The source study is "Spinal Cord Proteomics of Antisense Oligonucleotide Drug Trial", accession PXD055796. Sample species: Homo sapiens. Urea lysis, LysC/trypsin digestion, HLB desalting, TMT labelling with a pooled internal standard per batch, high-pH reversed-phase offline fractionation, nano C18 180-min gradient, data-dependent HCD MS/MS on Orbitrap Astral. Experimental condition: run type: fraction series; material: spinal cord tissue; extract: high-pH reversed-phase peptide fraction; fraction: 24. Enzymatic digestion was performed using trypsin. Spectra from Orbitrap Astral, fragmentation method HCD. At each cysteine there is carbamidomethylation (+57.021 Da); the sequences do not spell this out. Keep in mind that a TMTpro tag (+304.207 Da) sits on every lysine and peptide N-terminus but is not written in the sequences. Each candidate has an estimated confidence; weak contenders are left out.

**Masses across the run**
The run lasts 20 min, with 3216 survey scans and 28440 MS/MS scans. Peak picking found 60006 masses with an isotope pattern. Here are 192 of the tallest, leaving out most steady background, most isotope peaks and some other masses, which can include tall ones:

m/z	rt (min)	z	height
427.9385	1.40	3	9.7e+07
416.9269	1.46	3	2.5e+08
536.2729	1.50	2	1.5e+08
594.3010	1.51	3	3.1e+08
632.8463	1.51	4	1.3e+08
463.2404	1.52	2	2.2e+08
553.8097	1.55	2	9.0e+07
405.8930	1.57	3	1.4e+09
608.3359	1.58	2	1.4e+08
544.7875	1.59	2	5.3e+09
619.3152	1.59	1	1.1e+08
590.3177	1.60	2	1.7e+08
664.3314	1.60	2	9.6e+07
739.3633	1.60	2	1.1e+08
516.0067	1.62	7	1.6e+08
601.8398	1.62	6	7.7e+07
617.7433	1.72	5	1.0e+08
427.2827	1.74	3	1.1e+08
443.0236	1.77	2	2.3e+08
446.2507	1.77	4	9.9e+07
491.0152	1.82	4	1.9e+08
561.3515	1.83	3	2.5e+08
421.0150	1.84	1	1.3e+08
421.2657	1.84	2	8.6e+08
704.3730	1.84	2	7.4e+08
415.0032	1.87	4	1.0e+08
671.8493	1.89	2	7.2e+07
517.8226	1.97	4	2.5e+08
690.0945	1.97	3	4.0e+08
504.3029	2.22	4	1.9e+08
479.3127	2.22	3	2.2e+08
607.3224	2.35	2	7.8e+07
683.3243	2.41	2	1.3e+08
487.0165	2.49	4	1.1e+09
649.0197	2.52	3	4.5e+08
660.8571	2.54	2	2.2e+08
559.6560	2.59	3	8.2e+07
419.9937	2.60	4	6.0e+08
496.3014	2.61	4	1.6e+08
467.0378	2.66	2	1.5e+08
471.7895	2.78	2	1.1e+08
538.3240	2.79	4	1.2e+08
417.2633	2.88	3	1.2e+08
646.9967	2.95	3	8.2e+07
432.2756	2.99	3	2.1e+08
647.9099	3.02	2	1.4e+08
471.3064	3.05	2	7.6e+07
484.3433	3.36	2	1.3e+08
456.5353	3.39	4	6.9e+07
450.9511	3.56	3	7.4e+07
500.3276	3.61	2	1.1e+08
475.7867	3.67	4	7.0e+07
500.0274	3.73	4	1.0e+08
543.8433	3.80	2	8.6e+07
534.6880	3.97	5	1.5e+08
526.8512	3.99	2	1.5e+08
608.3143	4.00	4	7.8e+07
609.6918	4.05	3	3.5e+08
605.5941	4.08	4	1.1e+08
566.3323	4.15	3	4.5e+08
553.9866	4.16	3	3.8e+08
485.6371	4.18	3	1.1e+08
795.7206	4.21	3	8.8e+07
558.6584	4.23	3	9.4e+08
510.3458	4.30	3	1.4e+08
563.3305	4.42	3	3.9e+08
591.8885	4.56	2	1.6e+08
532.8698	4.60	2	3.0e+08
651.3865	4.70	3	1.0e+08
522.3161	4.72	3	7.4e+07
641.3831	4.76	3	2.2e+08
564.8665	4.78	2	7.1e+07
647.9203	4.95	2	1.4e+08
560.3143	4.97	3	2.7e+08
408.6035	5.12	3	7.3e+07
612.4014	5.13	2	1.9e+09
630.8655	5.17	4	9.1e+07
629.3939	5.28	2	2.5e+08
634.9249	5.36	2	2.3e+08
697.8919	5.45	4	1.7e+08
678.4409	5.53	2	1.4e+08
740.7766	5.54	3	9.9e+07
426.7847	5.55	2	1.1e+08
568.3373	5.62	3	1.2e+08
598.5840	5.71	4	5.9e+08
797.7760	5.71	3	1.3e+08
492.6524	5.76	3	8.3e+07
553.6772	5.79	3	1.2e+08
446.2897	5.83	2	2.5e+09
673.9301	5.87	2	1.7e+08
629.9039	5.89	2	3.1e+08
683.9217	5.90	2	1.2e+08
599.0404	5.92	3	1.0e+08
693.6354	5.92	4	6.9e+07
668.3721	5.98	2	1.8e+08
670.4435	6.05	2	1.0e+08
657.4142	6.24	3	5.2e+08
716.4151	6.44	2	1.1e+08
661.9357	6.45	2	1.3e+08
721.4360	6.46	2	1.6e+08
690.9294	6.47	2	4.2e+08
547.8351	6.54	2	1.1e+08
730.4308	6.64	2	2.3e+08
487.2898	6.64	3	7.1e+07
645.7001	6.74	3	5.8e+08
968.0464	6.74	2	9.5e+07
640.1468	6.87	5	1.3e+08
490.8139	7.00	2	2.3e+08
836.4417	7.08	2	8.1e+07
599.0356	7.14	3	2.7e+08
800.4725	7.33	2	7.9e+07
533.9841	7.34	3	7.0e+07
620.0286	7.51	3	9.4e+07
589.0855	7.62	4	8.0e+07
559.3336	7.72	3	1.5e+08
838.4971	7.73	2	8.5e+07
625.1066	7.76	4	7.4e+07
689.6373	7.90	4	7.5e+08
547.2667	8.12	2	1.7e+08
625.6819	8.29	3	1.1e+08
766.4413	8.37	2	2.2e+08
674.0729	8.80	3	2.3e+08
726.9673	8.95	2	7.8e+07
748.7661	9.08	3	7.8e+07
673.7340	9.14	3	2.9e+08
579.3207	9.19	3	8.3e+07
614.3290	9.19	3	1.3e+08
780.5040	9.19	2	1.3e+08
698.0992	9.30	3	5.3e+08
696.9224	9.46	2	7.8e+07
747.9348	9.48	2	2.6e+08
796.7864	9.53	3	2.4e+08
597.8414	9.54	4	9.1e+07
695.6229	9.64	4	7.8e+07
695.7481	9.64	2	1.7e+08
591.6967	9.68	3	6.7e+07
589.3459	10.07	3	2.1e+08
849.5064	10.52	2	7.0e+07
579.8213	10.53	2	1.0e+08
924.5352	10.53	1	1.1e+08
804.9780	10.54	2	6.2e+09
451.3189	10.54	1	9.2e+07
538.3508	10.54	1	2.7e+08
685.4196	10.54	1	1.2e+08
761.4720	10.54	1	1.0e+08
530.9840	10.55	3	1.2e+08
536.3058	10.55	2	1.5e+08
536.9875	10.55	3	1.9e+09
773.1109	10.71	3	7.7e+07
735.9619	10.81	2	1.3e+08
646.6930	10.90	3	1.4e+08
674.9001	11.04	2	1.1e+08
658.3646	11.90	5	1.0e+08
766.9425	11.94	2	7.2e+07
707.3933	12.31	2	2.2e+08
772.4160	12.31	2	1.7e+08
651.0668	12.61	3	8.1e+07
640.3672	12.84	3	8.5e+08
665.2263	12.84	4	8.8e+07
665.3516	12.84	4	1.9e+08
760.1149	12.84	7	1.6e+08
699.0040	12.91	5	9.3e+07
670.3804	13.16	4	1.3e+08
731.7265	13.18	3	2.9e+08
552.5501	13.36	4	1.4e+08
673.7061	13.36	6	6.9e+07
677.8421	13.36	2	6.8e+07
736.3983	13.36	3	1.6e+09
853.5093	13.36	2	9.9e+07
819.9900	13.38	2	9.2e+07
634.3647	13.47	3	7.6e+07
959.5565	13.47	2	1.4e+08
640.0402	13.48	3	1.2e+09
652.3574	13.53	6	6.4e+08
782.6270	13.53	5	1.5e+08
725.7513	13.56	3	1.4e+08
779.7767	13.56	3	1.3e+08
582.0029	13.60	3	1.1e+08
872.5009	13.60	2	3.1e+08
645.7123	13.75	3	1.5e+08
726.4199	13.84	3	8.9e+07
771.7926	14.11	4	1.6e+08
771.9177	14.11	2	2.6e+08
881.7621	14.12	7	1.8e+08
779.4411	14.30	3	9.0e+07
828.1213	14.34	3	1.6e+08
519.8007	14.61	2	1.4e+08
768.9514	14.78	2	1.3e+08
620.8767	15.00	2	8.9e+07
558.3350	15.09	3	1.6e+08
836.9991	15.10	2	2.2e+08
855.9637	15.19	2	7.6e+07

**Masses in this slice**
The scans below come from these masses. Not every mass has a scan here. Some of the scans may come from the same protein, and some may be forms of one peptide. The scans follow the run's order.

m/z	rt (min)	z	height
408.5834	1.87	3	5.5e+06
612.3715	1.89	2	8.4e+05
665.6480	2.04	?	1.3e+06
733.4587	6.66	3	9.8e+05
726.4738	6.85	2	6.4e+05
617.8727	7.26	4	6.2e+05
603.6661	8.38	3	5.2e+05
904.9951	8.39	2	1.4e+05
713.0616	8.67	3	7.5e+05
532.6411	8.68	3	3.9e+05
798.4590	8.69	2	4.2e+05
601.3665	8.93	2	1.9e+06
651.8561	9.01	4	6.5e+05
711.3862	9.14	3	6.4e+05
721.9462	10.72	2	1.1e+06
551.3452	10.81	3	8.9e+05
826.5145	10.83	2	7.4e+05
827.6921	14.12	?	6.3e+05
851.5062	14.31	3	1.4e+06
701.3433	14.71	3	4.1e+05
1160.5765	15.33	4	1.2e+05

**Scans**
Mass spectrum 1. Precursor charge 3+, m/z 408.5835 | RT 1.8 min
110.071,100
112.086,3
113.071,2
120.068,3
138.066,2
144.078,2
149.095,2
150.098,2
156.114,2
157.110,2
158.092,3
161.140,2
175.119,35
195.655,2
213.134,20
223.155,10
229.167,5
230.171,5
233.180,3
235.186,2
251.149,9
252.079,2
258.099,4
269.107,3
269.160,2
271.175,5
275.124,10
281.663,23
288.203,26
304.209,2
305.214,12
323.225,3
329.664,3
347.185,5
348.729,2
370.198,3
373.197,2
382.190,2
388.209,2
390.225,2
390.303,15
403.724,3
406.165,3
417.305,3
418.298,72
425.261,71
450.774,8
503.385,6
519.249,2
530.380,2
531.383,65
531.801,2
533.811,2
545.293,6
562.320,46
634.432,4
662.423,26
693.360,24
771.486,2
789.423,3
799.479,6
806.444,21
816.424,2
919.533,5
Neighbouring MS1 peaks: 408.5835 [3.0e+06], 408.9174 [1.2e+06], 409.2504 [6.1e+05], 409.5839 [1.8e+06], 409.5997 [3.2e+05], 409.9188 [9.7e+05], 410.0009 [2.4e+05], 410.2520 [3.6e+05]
Explained peaks: 175.119 (y(1) +R), 288.203 (y(2) +I), 425.261 (y(3) +H), 213.134 (y(3)^2+), 562.320 (y(4) +H), 281.663 (y(4)^2+), 693.360 (y(5) +M), 347.185 (y(5)^2+), 806.444 (y(6) +L), 403.724 (y(6)^2+), 418.298 (b(1) +L), 531.383 (b(2) +L), 662.423 (b(3) +M), 799.479 (b(4) +H), 157.110 (y(1)-H2O), 158.092 (y(1)-NH3), 271.175 (y(2)-NH3), 545.293 (y(4)-NH3), 789.423 (y(6)-NH3), 390.303 (a(1)), 503.385 (a(2)), 634.432 (a(3)), 771.486 (a(4)), 223.155 (int(HI-CO)), 251.149 (int(HI)), 269.107 (int(MH)), 275.124 (int(HH)), 382.190 (int(LMH)), 388.209 (int(HHI)), 406.165 (int(MHH)), 519.249 (int(LMHH)), 110.071 (immonium H), 112.086 (immonium R-NH3), 305.214 (intact tag)
Match: LLMHHIR - 0.99
Protein: Dynamin-1-like protein (DNM1L, O00429)

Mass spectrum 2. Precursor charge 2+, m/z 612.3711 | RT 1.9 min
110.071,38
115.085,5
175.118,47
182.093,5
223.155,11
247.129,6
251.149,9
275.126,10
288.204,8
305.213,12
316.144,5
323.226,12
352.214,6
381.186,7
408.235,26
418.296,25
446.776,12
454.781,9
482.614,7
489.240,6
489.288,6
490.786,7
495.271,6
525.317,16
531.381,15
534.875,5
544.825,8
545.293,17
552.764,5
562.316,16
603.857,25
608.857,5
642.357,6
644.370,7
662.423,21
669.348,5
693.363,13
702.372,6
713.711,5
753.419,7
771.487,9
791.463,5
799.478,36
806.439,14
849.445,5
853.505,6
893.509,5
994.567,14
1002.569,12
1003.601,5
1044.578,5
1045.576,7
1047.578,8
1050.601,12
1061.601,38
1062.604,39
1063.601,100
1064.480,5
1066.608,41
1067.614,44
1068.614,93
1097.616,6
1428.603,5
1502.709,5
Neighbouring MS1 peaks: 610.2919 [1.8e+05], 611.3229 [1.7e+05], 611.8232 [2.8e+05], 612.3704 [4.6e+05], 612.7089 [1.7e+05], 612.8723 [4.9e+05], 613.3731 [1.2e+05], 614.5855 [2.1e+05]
The same neutral mass as scan 1, at another charge and at about the same time. The peaks in common include scan 1's b(2), b(3), b(4), y(1), y(2), y(4), y(5) and y(6).
Explained peaks: 175.118 (y(1) +R), 288.204 (y(2) +I), 562.316 (y(4) +HH), 693.363 (y(5) +M), 806.439 (y(6) +L), 418.296 (b(1) +L), 531.381 (b(2) +L), 662.423 (b(3) +M), 799.478 (b(4) +H), 525.317 (b(6)^2+ +HI), 408.235 (y(3)-NH3), 545.293 (y(4)-NH3), 771.487 (a(4)), 603.857 (precursor-NH3^2+), 110.071 (immonium H), 305.213 (intact tag)
Match: LLMHHIR - 0.95
Protein: Dynamin-1-like protein (DNM1L, O00429)

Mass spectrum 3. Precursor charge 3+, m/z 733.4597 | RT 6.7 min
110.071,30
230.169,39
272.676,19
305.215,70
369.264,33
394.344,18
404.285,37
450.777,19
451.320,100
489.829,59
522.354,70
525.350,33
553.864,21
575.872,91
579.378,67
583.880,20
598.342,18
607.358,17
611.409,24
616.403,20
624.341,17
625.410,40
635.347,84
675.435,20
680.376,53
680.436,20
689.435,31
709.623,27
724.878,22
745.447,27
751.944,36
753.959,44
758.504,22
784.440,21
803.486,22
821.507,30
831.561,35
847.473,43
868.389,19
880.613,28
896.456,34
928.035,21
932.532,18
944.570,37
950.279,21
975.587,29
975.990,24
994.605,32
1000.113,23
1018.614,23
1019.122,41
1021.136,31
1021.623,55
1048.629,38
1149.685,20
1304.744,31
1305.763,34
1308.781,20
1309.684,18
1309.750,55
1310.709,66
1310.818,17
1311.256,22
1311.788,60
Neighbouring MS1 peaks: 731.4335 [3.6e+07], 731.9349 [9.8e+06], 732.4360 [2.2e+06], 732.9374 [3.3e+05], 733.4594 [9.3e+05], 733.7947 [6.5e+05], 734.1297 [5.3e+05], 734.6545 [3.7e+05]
Explained peaks: 451.320 (y(1) +K), 579.378 (y(2) +Q), 821.507 (y(4) +EL), 1048.629 (y(6) +VQ), 1149.685 (y(7) +T), 369.264 (b(1)^2+ +K), 489.829 (b(3)^2+ +LQ), 525.350 (b(4)^2+ +A), 575.872 (b(5)^2+ +T), 625.410 (b(6)^2+ +V), 689.435 (b(7)^2+ +Q), 753.959 (b(8)^2+ +E), 675.435 (y(3)-NH3), 803.486 (y(4)-H2O), 932.532 (y(5)-NH3), 616.403 (b(6)-H2O^2+), 680.436 (b(7)-H2O^2+), 745.447 (b(8)-NH3^2+), 305.215 (intact tag)
Match: KLQATVQELQK - 0.99
Protein: Coronin-1A (CORO1A, P31146)

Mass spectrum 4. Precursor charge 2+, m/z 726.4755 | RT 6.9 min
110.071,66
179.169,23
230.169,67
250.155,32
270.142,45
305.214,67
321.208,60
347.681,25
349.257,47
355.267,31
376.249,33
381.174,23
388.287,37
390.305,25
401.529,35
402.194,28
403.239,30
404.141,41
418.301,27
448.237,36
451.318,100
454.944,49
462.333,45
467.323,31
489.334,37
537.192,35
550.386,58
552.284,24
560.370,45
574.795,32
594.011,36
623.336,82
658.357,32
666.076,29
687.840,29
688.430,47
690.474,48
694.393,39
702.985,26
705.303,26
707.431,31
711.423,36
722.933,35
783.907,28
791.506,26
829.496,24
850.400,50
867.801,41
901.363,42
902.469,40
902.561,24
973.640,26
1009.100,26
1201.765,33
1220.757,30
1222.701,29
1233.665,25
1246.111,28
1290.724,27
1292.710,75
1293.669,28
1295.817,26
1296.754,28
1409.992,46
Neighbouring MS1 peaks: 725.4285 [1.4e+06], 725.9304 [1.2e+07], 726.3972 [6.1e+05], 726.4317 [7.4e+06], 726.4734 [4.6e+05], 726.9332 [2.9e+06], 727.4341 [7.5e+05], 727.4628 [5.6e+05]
Explained peaks: 451.318 (y(1) +K), 550.386 (y(2) +V), 376.249 (b(1) +A), 489.334 (b(2) +I), 560.370 (b(3) +A), 688.430 (b(4) +Q), 902.561 (b(6) +IT), 305.214 (intact tag)
Match: AIAQITVK - 0.75 or something unlisted - 0.25
Protein: Receptor-type tyrosine-protein phosphatase delta (PTPRD, P23468), if the peptide is right

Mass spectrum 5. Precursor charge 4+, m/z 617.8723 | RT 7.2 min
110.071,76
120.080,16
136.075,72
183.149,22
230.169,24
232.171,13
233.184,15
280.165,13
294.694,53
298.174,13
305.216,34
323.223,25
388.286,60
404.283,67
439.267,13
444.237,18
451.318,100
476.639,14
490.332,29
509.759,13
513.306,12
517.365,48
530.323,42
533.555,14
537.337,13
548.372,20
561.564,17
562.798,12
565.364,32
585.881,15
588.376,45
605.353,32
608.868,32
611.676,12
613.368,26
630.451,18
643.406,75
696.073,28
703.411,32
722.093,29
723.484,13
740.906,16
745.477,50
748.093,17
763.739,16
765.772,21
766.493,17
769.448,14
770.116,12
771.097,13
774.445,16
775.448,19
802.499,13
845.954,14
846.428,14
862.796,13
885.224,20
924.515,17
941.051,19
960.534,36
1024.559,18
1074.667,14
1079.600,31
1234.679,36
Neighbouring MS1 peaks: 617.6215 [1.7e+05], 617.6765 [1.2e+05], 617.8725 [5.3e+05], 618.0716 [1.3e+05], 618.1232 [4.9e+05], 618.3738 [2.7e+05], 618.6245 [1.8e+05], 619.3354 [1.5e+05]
Explained peaks: 451.318 (y(1) +K), 588.376 (y(2) +H), 294.694 (y(2)^2+), 703.411 (y(3) +D), 1234.679 (y(8)), 404.283 (b(1) +V), 517.365 (b(2) +L), 630.451 (b(3) +L), 745.477 (b(4) +D), 802.499 (b(5) +G), 766.493 (b(9)^2+), 941.051 (b(12)^2+ +AYD), 613.368 (precursor-H2O^4+), 280.165 (int(PIS-H2O)), 298.174 (int(PIS)), 605.353 (int(DGK)), 110.071 (immonium H), 136.075 (immonium Y), 305.216 (intact tag)
Match: VLLDGKPISAYDHK - 0.98
Protein: ABC-type oligopeptide transporter ABCB9 (ABCB9, Q9NP78)

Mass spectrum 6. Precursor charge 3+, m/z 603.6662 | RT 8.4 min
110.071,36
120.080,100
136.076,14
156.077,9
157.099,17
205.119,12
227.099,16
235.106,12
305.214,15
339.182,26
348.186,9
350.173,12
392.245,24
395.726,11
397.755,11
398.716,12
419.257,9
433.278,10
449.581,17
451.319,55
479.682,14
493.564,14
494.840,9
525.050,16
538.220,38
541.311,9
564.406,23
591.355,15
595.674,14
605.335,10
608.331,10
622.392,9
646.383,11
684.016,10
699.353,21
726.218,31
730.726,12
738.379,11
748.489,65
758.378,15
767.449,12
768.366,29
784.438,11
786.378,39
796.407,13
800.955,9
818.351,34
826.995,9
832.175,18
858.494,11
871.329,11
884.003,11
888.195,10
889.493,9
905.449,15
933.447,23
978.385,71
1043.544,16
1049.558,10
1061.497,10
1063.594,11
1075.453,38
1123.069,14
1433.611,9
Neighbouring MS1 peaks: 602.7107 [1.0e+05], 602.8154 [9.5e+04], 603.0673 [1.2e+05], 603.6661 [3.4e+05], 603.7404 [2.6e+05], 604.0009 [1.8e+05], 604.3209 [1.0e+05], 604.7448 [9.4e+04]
Explained peaks: 451.319 (y(1) +K), 564.406 (y(2) +L), 748.489 (y(4) +PS), 392.245 (b(1) +S), 699.353 (b(3) +FC), 786.378 (b(4) +S), 933.447 (b(5) +F), 1061.497 (b(6) +Q), 768.366 (b(4)-H2O), 758.378 (a(4)), 905.449 (a(5)), 120.080 (immonium F), 305.214 (intact tag)
Match: SFCSFQPSLK - 0.99
Protein: WD repeat- and FYVE domain-containing protein 4 (WDFY4, Q6ZS81)

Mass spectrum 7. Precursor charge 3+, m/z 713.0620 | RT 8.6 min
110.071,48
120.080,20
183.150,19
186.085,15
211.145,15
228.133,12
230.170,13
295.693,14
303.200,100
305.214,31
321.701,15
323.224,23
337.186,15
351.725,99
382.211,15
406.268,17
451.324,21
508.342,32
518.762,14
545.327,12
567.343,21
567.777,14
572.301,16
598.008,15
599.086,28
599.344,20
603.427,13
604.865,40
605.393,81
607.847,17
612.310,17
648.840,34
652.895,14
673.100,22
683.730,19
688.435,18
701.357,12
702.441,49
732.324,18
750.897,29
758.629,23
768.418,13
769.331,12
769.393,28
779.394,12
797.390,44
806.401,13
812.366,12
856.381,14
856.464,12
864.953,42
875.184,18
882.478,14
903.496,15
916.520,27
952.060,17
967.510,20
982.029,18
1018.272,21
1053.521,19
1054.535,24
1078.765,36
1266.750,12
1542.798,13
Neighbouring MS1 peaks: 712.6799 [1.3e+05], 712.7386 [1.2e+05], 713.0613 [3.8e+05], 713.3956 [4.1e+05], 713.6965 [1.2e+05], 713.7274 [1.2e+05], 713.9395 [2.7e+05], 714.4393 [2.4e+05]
Explained peaks: 451.324 (y(1) +K), 508.342 (y(2) +G), 605.393 (y(3) +P), 303.200 (y(3)^2+), 702.441 (y(4) +P), 351.725 (y(4)^2+), 612.310 (b(2) +FC), 797.390 (b(4) +GQ), 967.510 (b(6) +LG), 1054.535 (b(7) +S), 779.394 (b(4)-H2O), 769.393 (a(4)), 120.080 (immonium F), 305.214 (intact tag)
Match: FCGQLGSPLGNPPGK - 0.99
Protein: Complement C1r subcomponent (C1R, P00736)

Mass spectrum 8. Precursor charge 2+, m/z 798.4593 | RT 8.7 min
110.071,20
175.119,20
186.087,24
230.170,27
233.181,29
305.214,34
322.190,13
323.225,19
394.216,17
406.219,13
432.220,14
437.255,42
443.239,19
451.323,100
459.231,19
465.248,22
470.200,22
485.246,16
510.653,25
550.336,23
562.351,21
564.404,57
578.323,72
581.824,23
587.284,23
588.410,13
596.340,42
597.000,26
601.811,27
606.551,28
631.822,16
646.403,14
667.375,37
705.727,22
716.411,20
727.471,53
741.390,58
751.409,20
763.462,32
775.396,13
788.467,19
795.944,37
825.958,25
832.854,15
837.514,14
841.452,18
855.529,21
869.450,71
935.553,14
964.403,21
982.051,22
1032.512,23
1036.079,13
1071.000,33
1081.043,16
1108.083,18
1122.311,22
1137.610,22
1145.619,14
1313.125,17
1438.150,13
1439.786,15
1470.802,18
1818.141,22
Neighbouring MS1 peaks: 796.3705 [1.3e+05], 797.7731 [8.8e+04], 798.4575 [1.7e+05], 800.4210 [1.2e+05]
Explained peaks: 451.323 (y(1) +K), 564.404 (y(2) +L), 727.471 (y(3) +Y), 855.529 (y(4) +Q), 465.248 (b(1) +C), 578.323 (b(2) +L), 741.390 (b(3) +Y), 869.450 (b(4) +Q), 1032.512 (b(5) +Y), 1145.619 (b(6) +L), 837.514 (y(4)-H2O), 437.255 (a(1)), 550.336 (a(2)), 841.452 (a(4)), 305.214 (intact tag)
Match: CLYQYLK - 0.99
Protein: Plexin-B2 (PLXNB2, O15031)

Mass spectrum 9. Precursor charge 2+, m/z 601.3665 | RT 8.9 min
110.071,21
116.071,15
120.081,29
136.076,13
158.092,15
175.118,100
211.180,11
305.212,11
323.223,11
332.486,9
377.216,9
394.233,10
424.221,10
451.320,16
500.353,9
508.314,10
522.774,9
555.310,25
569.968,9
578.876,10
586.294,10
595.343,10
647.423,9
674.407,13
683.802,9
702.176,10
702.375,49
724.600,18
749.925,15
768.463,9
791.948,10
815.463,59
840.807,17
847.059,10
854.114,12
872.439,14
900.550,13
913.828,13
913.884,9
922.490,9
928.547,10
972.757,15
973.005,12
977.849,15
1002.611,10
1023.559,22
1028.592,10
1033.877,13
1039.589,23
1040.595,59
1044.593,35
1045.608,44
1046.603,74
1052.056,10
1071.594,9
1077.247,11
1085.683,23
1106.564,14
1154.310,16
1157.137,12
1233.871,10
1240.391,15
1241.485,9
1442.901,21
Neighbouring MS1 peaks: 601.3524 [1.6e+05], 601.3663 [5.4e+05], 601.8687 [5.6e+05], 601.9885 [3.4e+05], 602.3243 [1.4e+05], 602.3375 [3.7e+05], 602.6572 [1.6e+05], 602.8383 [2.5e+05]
Explained peaks: 175.118 (y(1) +R), 500.353 (y(4) +LIV), 647.423 (y(5) +F), 555.310 (b(2) +SY), 702.375 (b(3) +F), 815.463 (b(4) +L), 928.547 (b(5) +I), 158.092 (y(1)-NH3), 900.550 (a(5)), 424.221 (int(YFL)), 120.081 (immonium F), 136.076 (immonium Y), 305.212 (intact tag)
Match: SYFLIVR - 0.95
Protein: Dynamin-1-like protein (DNM1L, O00429)

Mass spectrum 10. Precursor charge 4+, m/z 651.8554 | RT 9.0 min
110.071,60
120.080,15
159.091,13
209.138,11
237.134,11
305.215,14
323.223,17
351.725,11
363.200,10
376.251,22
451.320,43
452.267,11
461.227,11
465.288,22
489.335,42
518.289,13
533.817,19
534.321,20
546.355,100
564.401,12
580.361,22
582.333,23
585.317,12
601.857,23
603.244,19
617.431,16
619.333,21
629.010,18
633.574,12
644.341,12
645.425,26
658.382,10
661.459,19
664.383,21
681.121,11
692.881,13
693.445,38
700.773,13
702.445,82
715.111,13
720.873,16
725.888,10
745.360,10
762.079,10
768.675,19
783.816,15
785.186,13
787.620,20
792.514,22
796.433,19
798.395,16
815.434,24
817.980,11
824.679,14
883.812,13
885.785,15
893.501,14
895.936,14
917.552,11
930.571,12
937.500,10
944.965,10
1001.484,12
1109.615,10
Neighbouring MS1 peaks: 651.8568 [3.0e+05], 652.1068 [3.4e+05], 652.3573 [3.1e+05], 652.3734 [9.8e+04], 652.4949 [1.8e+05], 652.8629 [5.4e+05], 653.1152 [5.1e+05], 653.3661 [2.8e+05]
Explained peaks: 451.320 (y(1) +K), 580.361 (y(2) +E), 693.445 (y(3) +L), 792.514 (y(4) +V), 465.288 (y(5)^2+ +H), 533.817 (y(6)^2+ +H), 815.434 (y(11)^2+), 376.251 (b(1) +A), 489.335 (b(2) +L), 546.355 (b(3) +G), 645.425 (b(4) +V), 702.445 (b(5) +G), 617.431 (a(4)), 209.138 (int(HV-CO)), 237.134 (int(HV)), 110.071 (immonium H), 120.080 (immonium F), 305.215 (intact tag), 534.321 (y(6)^2+ iso1)
Match: ALGVGLCNNGFMHHVLEK - 0.99
Protein: Phosphatidylinositol 3,4,5-trisphosphate-dependent Rac exchanger 1 protein (PREX1, Q8TCU6)

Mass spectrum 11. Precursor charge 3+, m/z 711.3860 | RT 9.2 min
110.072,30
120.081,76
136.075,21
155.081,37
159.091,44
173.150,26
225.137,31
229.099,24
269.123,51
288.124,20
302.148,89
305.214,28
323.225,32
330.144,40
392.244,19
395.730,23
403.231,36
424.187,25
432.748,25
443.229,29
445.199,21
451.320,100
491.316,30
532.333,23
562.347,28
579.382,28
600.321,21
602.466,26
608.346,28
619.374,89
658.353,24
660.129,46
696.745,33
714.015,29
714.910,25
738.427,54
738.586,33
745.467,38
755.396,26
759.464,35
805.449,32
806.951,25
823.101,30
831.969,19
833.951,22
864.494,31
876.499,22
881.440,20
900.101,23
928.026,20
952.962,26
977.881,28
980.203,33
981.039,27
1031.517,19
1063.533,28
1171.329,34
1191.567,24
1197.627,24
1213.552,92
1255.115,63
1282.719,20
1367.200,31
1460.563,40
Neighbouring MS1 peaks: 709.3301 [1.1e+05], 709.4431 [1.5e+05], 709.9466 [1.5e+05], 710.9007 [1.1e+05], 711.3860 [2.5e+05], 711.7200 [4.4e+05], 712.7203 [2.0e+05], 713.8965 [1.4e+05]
Explained peaks: 451.320 (y(1) +K), 579.382 (y(2) +Q), 864.494 (y(5) +GPM), 432.748 (y(5)^2+), 600.321 (y(8)^2+ +STF), 392.244 (b(1) +S), 491.316 (b(2) +V), 619.374 (b(3) +Q), 805.449 (b(4) +W), 876.499 (b(5) +A), 562.347 (y(2)-NH3), 395.730 (y(4)-NH3^2+), 302.148 (int(FGP)), 120.081 (immonium F), 159.091 (immonium W), 305.214 (intact tag)
Match: SVQWAGSTFGPMQK - 0.99
Protein: Beta-adducin (ADD2, P35612)

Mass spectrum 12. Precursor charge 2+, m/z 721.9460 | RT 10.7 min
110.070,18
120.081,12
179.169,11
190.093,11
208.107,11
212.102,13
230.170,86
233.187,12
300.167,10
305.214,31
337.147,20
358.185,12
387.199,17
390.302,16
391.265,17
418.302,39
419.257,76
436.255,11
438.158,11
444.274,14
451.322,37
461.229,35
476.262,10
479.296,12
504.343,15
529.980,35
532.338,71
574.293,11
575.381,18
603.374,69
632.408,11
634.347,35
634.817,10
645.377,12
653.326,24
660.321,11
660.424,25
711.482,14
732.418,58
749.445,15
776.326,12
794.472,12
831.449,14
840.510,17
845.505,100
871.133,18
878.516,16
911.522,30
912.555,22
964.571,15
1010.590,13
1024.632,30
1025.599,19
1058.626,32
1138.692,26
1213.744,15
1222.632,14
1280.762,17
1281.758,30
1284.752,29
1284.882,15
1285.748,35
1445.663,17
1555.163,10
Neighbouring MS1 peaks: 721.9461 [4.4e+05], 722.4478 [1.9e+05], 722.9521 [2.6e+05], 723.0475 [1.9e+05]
Explained peaks: 451.322 (y(1) +K), 711.482 (y(3) +LF), 840.510 (y(4) +E), 1024.632 (y(6) +LA), 419.257 (b(1) +N), 532.338 (b(2) +L), 603.374 (b(3) +A), 732.418 (b(4) +E), 845.505 (b(5) +L), 391.265 (a(1)), 504.343 (a(2)), 575.381 (a(3)), 120.081 (immonium F), 305.214 (intact tag)
Match: NLAELFK - 0.98
Protein: Peroxiredoxin-5, mitochondrial (PRDX5, P30044)

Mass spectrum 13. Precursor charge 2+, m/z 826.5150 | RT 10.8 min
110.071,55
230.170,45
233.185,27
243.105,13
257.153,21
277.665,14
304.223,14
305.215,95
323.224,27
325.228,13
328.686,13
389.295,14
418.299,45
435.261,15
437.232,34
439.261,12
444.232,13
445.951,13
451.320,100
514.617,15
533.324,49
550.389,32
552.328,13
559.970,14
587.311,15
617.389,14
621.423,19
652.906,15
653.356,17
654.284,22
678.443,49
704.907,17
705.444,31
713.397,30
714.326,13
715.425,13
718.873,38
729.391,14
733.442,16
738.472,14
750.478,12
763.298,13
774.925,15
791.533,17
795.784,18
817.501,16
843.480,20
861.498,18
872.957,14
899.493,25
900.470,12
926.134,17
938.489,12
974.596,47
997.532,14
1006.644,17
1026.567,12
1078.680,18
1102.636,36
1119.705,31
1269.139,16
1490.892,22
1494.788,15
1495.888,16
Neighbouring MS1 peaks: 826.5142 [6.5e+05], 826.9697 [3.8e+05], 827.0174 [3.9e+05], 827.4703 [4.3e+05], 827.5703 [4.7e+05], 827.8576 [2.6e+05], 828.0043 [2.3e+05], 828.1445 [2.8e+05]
Explained peaks: 451.320 (y(1) +K), 550.389 (y(2) +V), 621.423 (y(3) +A), 678.443 (y(4) +G), 791.533 (y(5) +L), 1119.705 (y(8) +LSQ), 418.299 (b(1) +L), 533.324 (b(2) +D), 733.442 (b(4) +LS), 861.498 (b(5) +Q), 974.596 (b(6) +L), 1102.636 (b(8) +GA), 715.425 (b(4)-H2O), 843.480 (b(5)-H2O), 705.444 (a(4)), 817.501 (precursor-H2O^2+), 305.215 (intact tag)
Match: LDLSQLGAVK - 0.99
Protein: Tectonin beta-propeller repeat-containing protein 2 (TECPR2, O15040)

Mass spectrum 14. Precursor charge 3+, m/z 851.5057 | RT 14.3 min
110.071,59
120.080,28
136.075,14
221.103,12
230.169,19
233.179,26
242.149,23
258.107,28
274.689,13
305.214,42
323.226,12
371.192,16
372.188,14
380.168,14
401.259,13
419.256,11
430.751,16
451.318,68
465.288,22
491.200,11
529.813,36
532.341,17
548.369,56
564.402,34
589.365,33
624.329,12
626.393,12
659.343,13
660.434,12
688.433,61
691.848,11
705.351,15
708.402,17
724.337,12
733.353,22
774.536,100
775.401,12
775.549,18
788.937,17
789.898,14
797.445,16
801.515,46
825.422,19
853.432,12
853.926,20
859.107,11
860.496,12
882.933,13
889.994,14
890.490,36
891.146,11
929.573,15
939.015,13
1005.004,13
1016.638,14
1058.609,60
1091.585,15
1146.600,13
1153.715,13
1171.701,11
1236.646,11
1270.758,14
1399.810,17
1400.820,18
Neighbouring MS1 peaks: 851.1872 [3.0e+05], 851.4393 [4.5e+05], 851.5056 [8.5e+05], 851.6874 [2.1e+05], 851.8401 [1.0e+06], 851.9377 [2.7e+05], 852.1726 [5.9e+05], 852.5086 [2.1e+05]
Explained peaks: 451.318 (y(1) +K), 564.402 (y(2) +L), 774.536 (y(4) +PL), 1016.638 (y(7) +GAN), 1153.715 (y(8) +H), 419.256 (b(1) +N), 532.341 (b(2) +L), 589.365 (b(3) +G), 688.433 (b(4) +V), 801.515 (b(5) +I), 929.573 (b(6) +Q), 1058.609 (b(7) +E), 1171.701 (b(8) +L), 1270.758 (b(9) +V), 1399.810 (b(10) +E), 797.445 (b(12)^2+ +HG), 889.994 (b(14)^2+ +AN), 788.937 (b(12)-NH3^2+), 660.434 (a(4)), 242.149 (int(IQ)), 258.107 (int(QE)), 371.192 (int(IQE)), 380.168 (int(HGAN)), 110.071 (immonium H), 305.214 (intact tag), 1400.820 (b(10) iso1)
Match: NLGVIQELVEHGANPLLK - 0.99
Protein: Ankyrin repeat domain-containing protein 16 (ANKRD16, Q6P6B7)

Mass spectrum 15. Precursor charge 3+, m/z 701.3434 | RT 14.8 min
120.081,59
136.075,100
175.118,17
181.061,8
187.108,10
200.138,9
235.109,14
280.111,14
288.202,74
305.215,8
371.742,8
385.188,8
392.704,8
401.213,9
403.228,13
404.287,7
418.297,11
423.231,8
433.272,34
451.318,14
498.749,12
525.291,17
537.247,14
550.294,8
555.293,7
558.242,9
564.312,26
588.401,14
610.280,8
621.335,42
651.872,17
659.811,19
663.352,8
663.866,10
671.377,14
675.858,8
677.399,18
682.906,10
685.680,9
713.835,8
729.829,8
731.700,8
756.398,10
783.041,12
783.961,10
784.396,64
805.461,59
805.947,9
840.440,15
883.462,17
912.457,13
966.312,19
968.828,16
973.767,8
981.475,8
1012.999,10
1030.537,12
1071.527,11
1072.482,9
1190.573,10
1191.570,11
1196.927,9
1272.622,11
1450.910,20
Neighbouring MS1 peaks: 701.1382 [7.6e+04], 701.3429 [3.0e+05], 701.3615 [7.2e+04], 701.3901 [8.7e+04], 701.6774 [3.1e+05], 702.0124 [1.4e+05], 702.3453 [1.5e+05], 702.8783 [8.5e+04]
Explained peaks: 175.118 (y(1) +R), 288.202 (y(2) +L), 403.228 (y(3) +D), 550.294 (y(4) +F), 392.704 (y(6)^2+ +SF), 883.462 (y(7) +V), 1030.537 (y(8) +F), 1190.573 (y(9) +C), 659.811 (y(10)^2+ +Q), 433.272 (b(1) +Q), 564.312 (b(2) +M), 621.335 (b(3) +G), 784.396 (b(4) +Y), 912.457 (b(5) +Q), 1072.482 (b(6) +C), 756.398 (a(4)), 187.108 (int(VS)), 235.109 (int(SF)), 120.081 (immonium F), 136.075 (immonium Y), 305.215 (intact tag), 1191.570 (y(9) iso1)
Match: QMGYQCFVSFFDLR - 0.99
Protein: Eukaryotic translation initiation factor 3 subunit I (EIF3I, Q13347)

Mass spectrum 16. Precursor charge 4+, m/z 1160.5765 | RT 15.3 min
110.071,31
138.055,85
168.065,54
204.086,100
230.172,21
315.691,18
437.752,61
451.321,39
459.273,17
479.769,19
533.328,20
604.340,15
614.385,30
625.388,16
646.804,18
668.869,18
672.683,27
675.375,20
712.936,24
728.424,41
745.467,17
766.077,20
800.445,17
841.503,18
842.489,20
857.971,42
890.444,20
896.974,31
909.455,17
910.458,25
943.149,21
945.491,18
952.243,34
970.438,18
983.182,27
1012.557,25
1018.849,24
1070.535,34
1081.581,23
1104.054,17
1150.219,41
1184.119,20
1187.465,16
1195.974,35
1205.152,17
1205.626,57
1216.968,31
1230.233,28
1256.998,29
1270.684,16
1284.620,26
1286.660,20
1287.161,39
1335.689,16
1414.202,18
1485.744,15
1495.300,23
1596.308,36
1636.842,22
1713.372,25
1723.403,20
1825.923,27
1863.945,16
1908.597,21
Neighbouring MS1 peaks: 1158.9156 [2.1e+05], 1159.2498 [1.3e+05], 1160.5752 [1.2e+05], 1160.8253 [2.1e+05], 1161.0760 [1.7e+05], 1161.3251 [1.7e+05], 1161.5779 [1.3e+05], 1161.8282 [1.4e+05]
Explained peaks: 451.321 (y(1) +K), 1286.660 (b(20)^2+), 110.071 (immonium H), 1287.161 (b(20)^2+ iso1)
Match: DPIVNVWYSVNGERLGTYM(ox)GHTGAVWCVDADWDTK isolated at M+3 - 0.45 or DPIVNVWYSVN(deam)GERLGTYM(ox)GHTGAVWCVDADWDTK isolated at M+2 - 0.05 or ADANRTAPSGSEYRHPGASDRPQPTAM(ox)NSIVMETGNTK - 0.05 or something unlisted - 0.45
Protein: Eukaryotic translation initiation factor 3 subunit I (EIF3I, Q13347), if the peptide is right

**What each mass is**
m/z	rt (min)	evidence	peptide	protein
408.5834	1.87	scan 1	LLMHHIR	DNM1L
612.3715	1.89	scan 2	LLMHHIR	DNM1L
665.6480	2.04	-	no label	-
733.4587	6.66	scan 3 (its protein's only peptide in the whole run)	KLQATVQELQK	CORO1A (rests on one peptide)
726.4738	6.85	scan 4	AIAQITVK (uncertain)	PTPRD, if the peptide is right
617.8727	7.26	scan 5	VLLDGKPISAYDHK	ABCB9
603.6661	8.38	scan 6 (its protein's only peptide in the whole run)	SFCSFQPSLK	WDFY4 (rests on one peptide)
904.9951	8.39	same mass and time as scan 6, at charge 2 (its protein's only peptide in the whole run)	SFCSFQPSLK	WDFY4 (rests on one peptide)
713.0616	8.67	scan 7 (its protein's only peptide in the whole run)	FCGQLGSPLGNPPGK	C1R (rests on one peptide)
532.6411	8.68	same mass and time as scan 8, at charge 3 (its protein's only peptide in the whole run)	CLYQYLK	PLXNB2 (rests on one peptide)
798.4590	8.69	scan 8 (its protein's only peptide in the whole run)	CLYQYLK	PLXNB2 (rests on one peptide)
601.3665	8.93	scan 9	SYFLIVR	DNM1L
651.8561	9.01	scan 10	ALGVGLCNNGFMHHVLEK	PREX1
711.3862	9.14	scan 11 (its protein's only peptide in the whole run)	SVQWAGSTFGPMQK	ADD2 (rests on one peptide)
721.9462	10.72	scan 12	NLAELFK	PRDX5
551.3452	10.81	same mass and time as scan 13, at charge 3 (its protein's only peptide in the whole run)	LDLSQLGAVK	TECPR2 (rests on one peptide)
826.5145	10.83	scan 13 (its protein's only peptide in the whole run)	LDLSQLGAVK	TECPR2 (rests on one peptide)
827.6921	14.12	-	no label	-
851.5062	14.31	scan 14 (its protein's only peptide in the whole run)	NLGVIQELVEHGANPLLK	ANKRD16 (rests on one peptide)
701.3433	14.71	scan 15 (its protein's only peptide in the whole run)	QMGYQCFVSFFDLR	EIF3I (rests on one peptide)
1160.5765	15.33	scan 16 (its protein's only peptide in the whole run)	DPIVNVWYSVNGERLGTYM(ox)GHTGAVWCVDADWDTK isolated at M+3 (only a guess)	EIF3I, if the peptide is right (rests on one peptide)

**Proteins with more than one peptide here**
- Scans 1, 2 and 9: 2 peptides of Dynamin-1-like protein (DNM1L, O00429). These scans cover residues 292-298 and 653-659 of its 736 residues.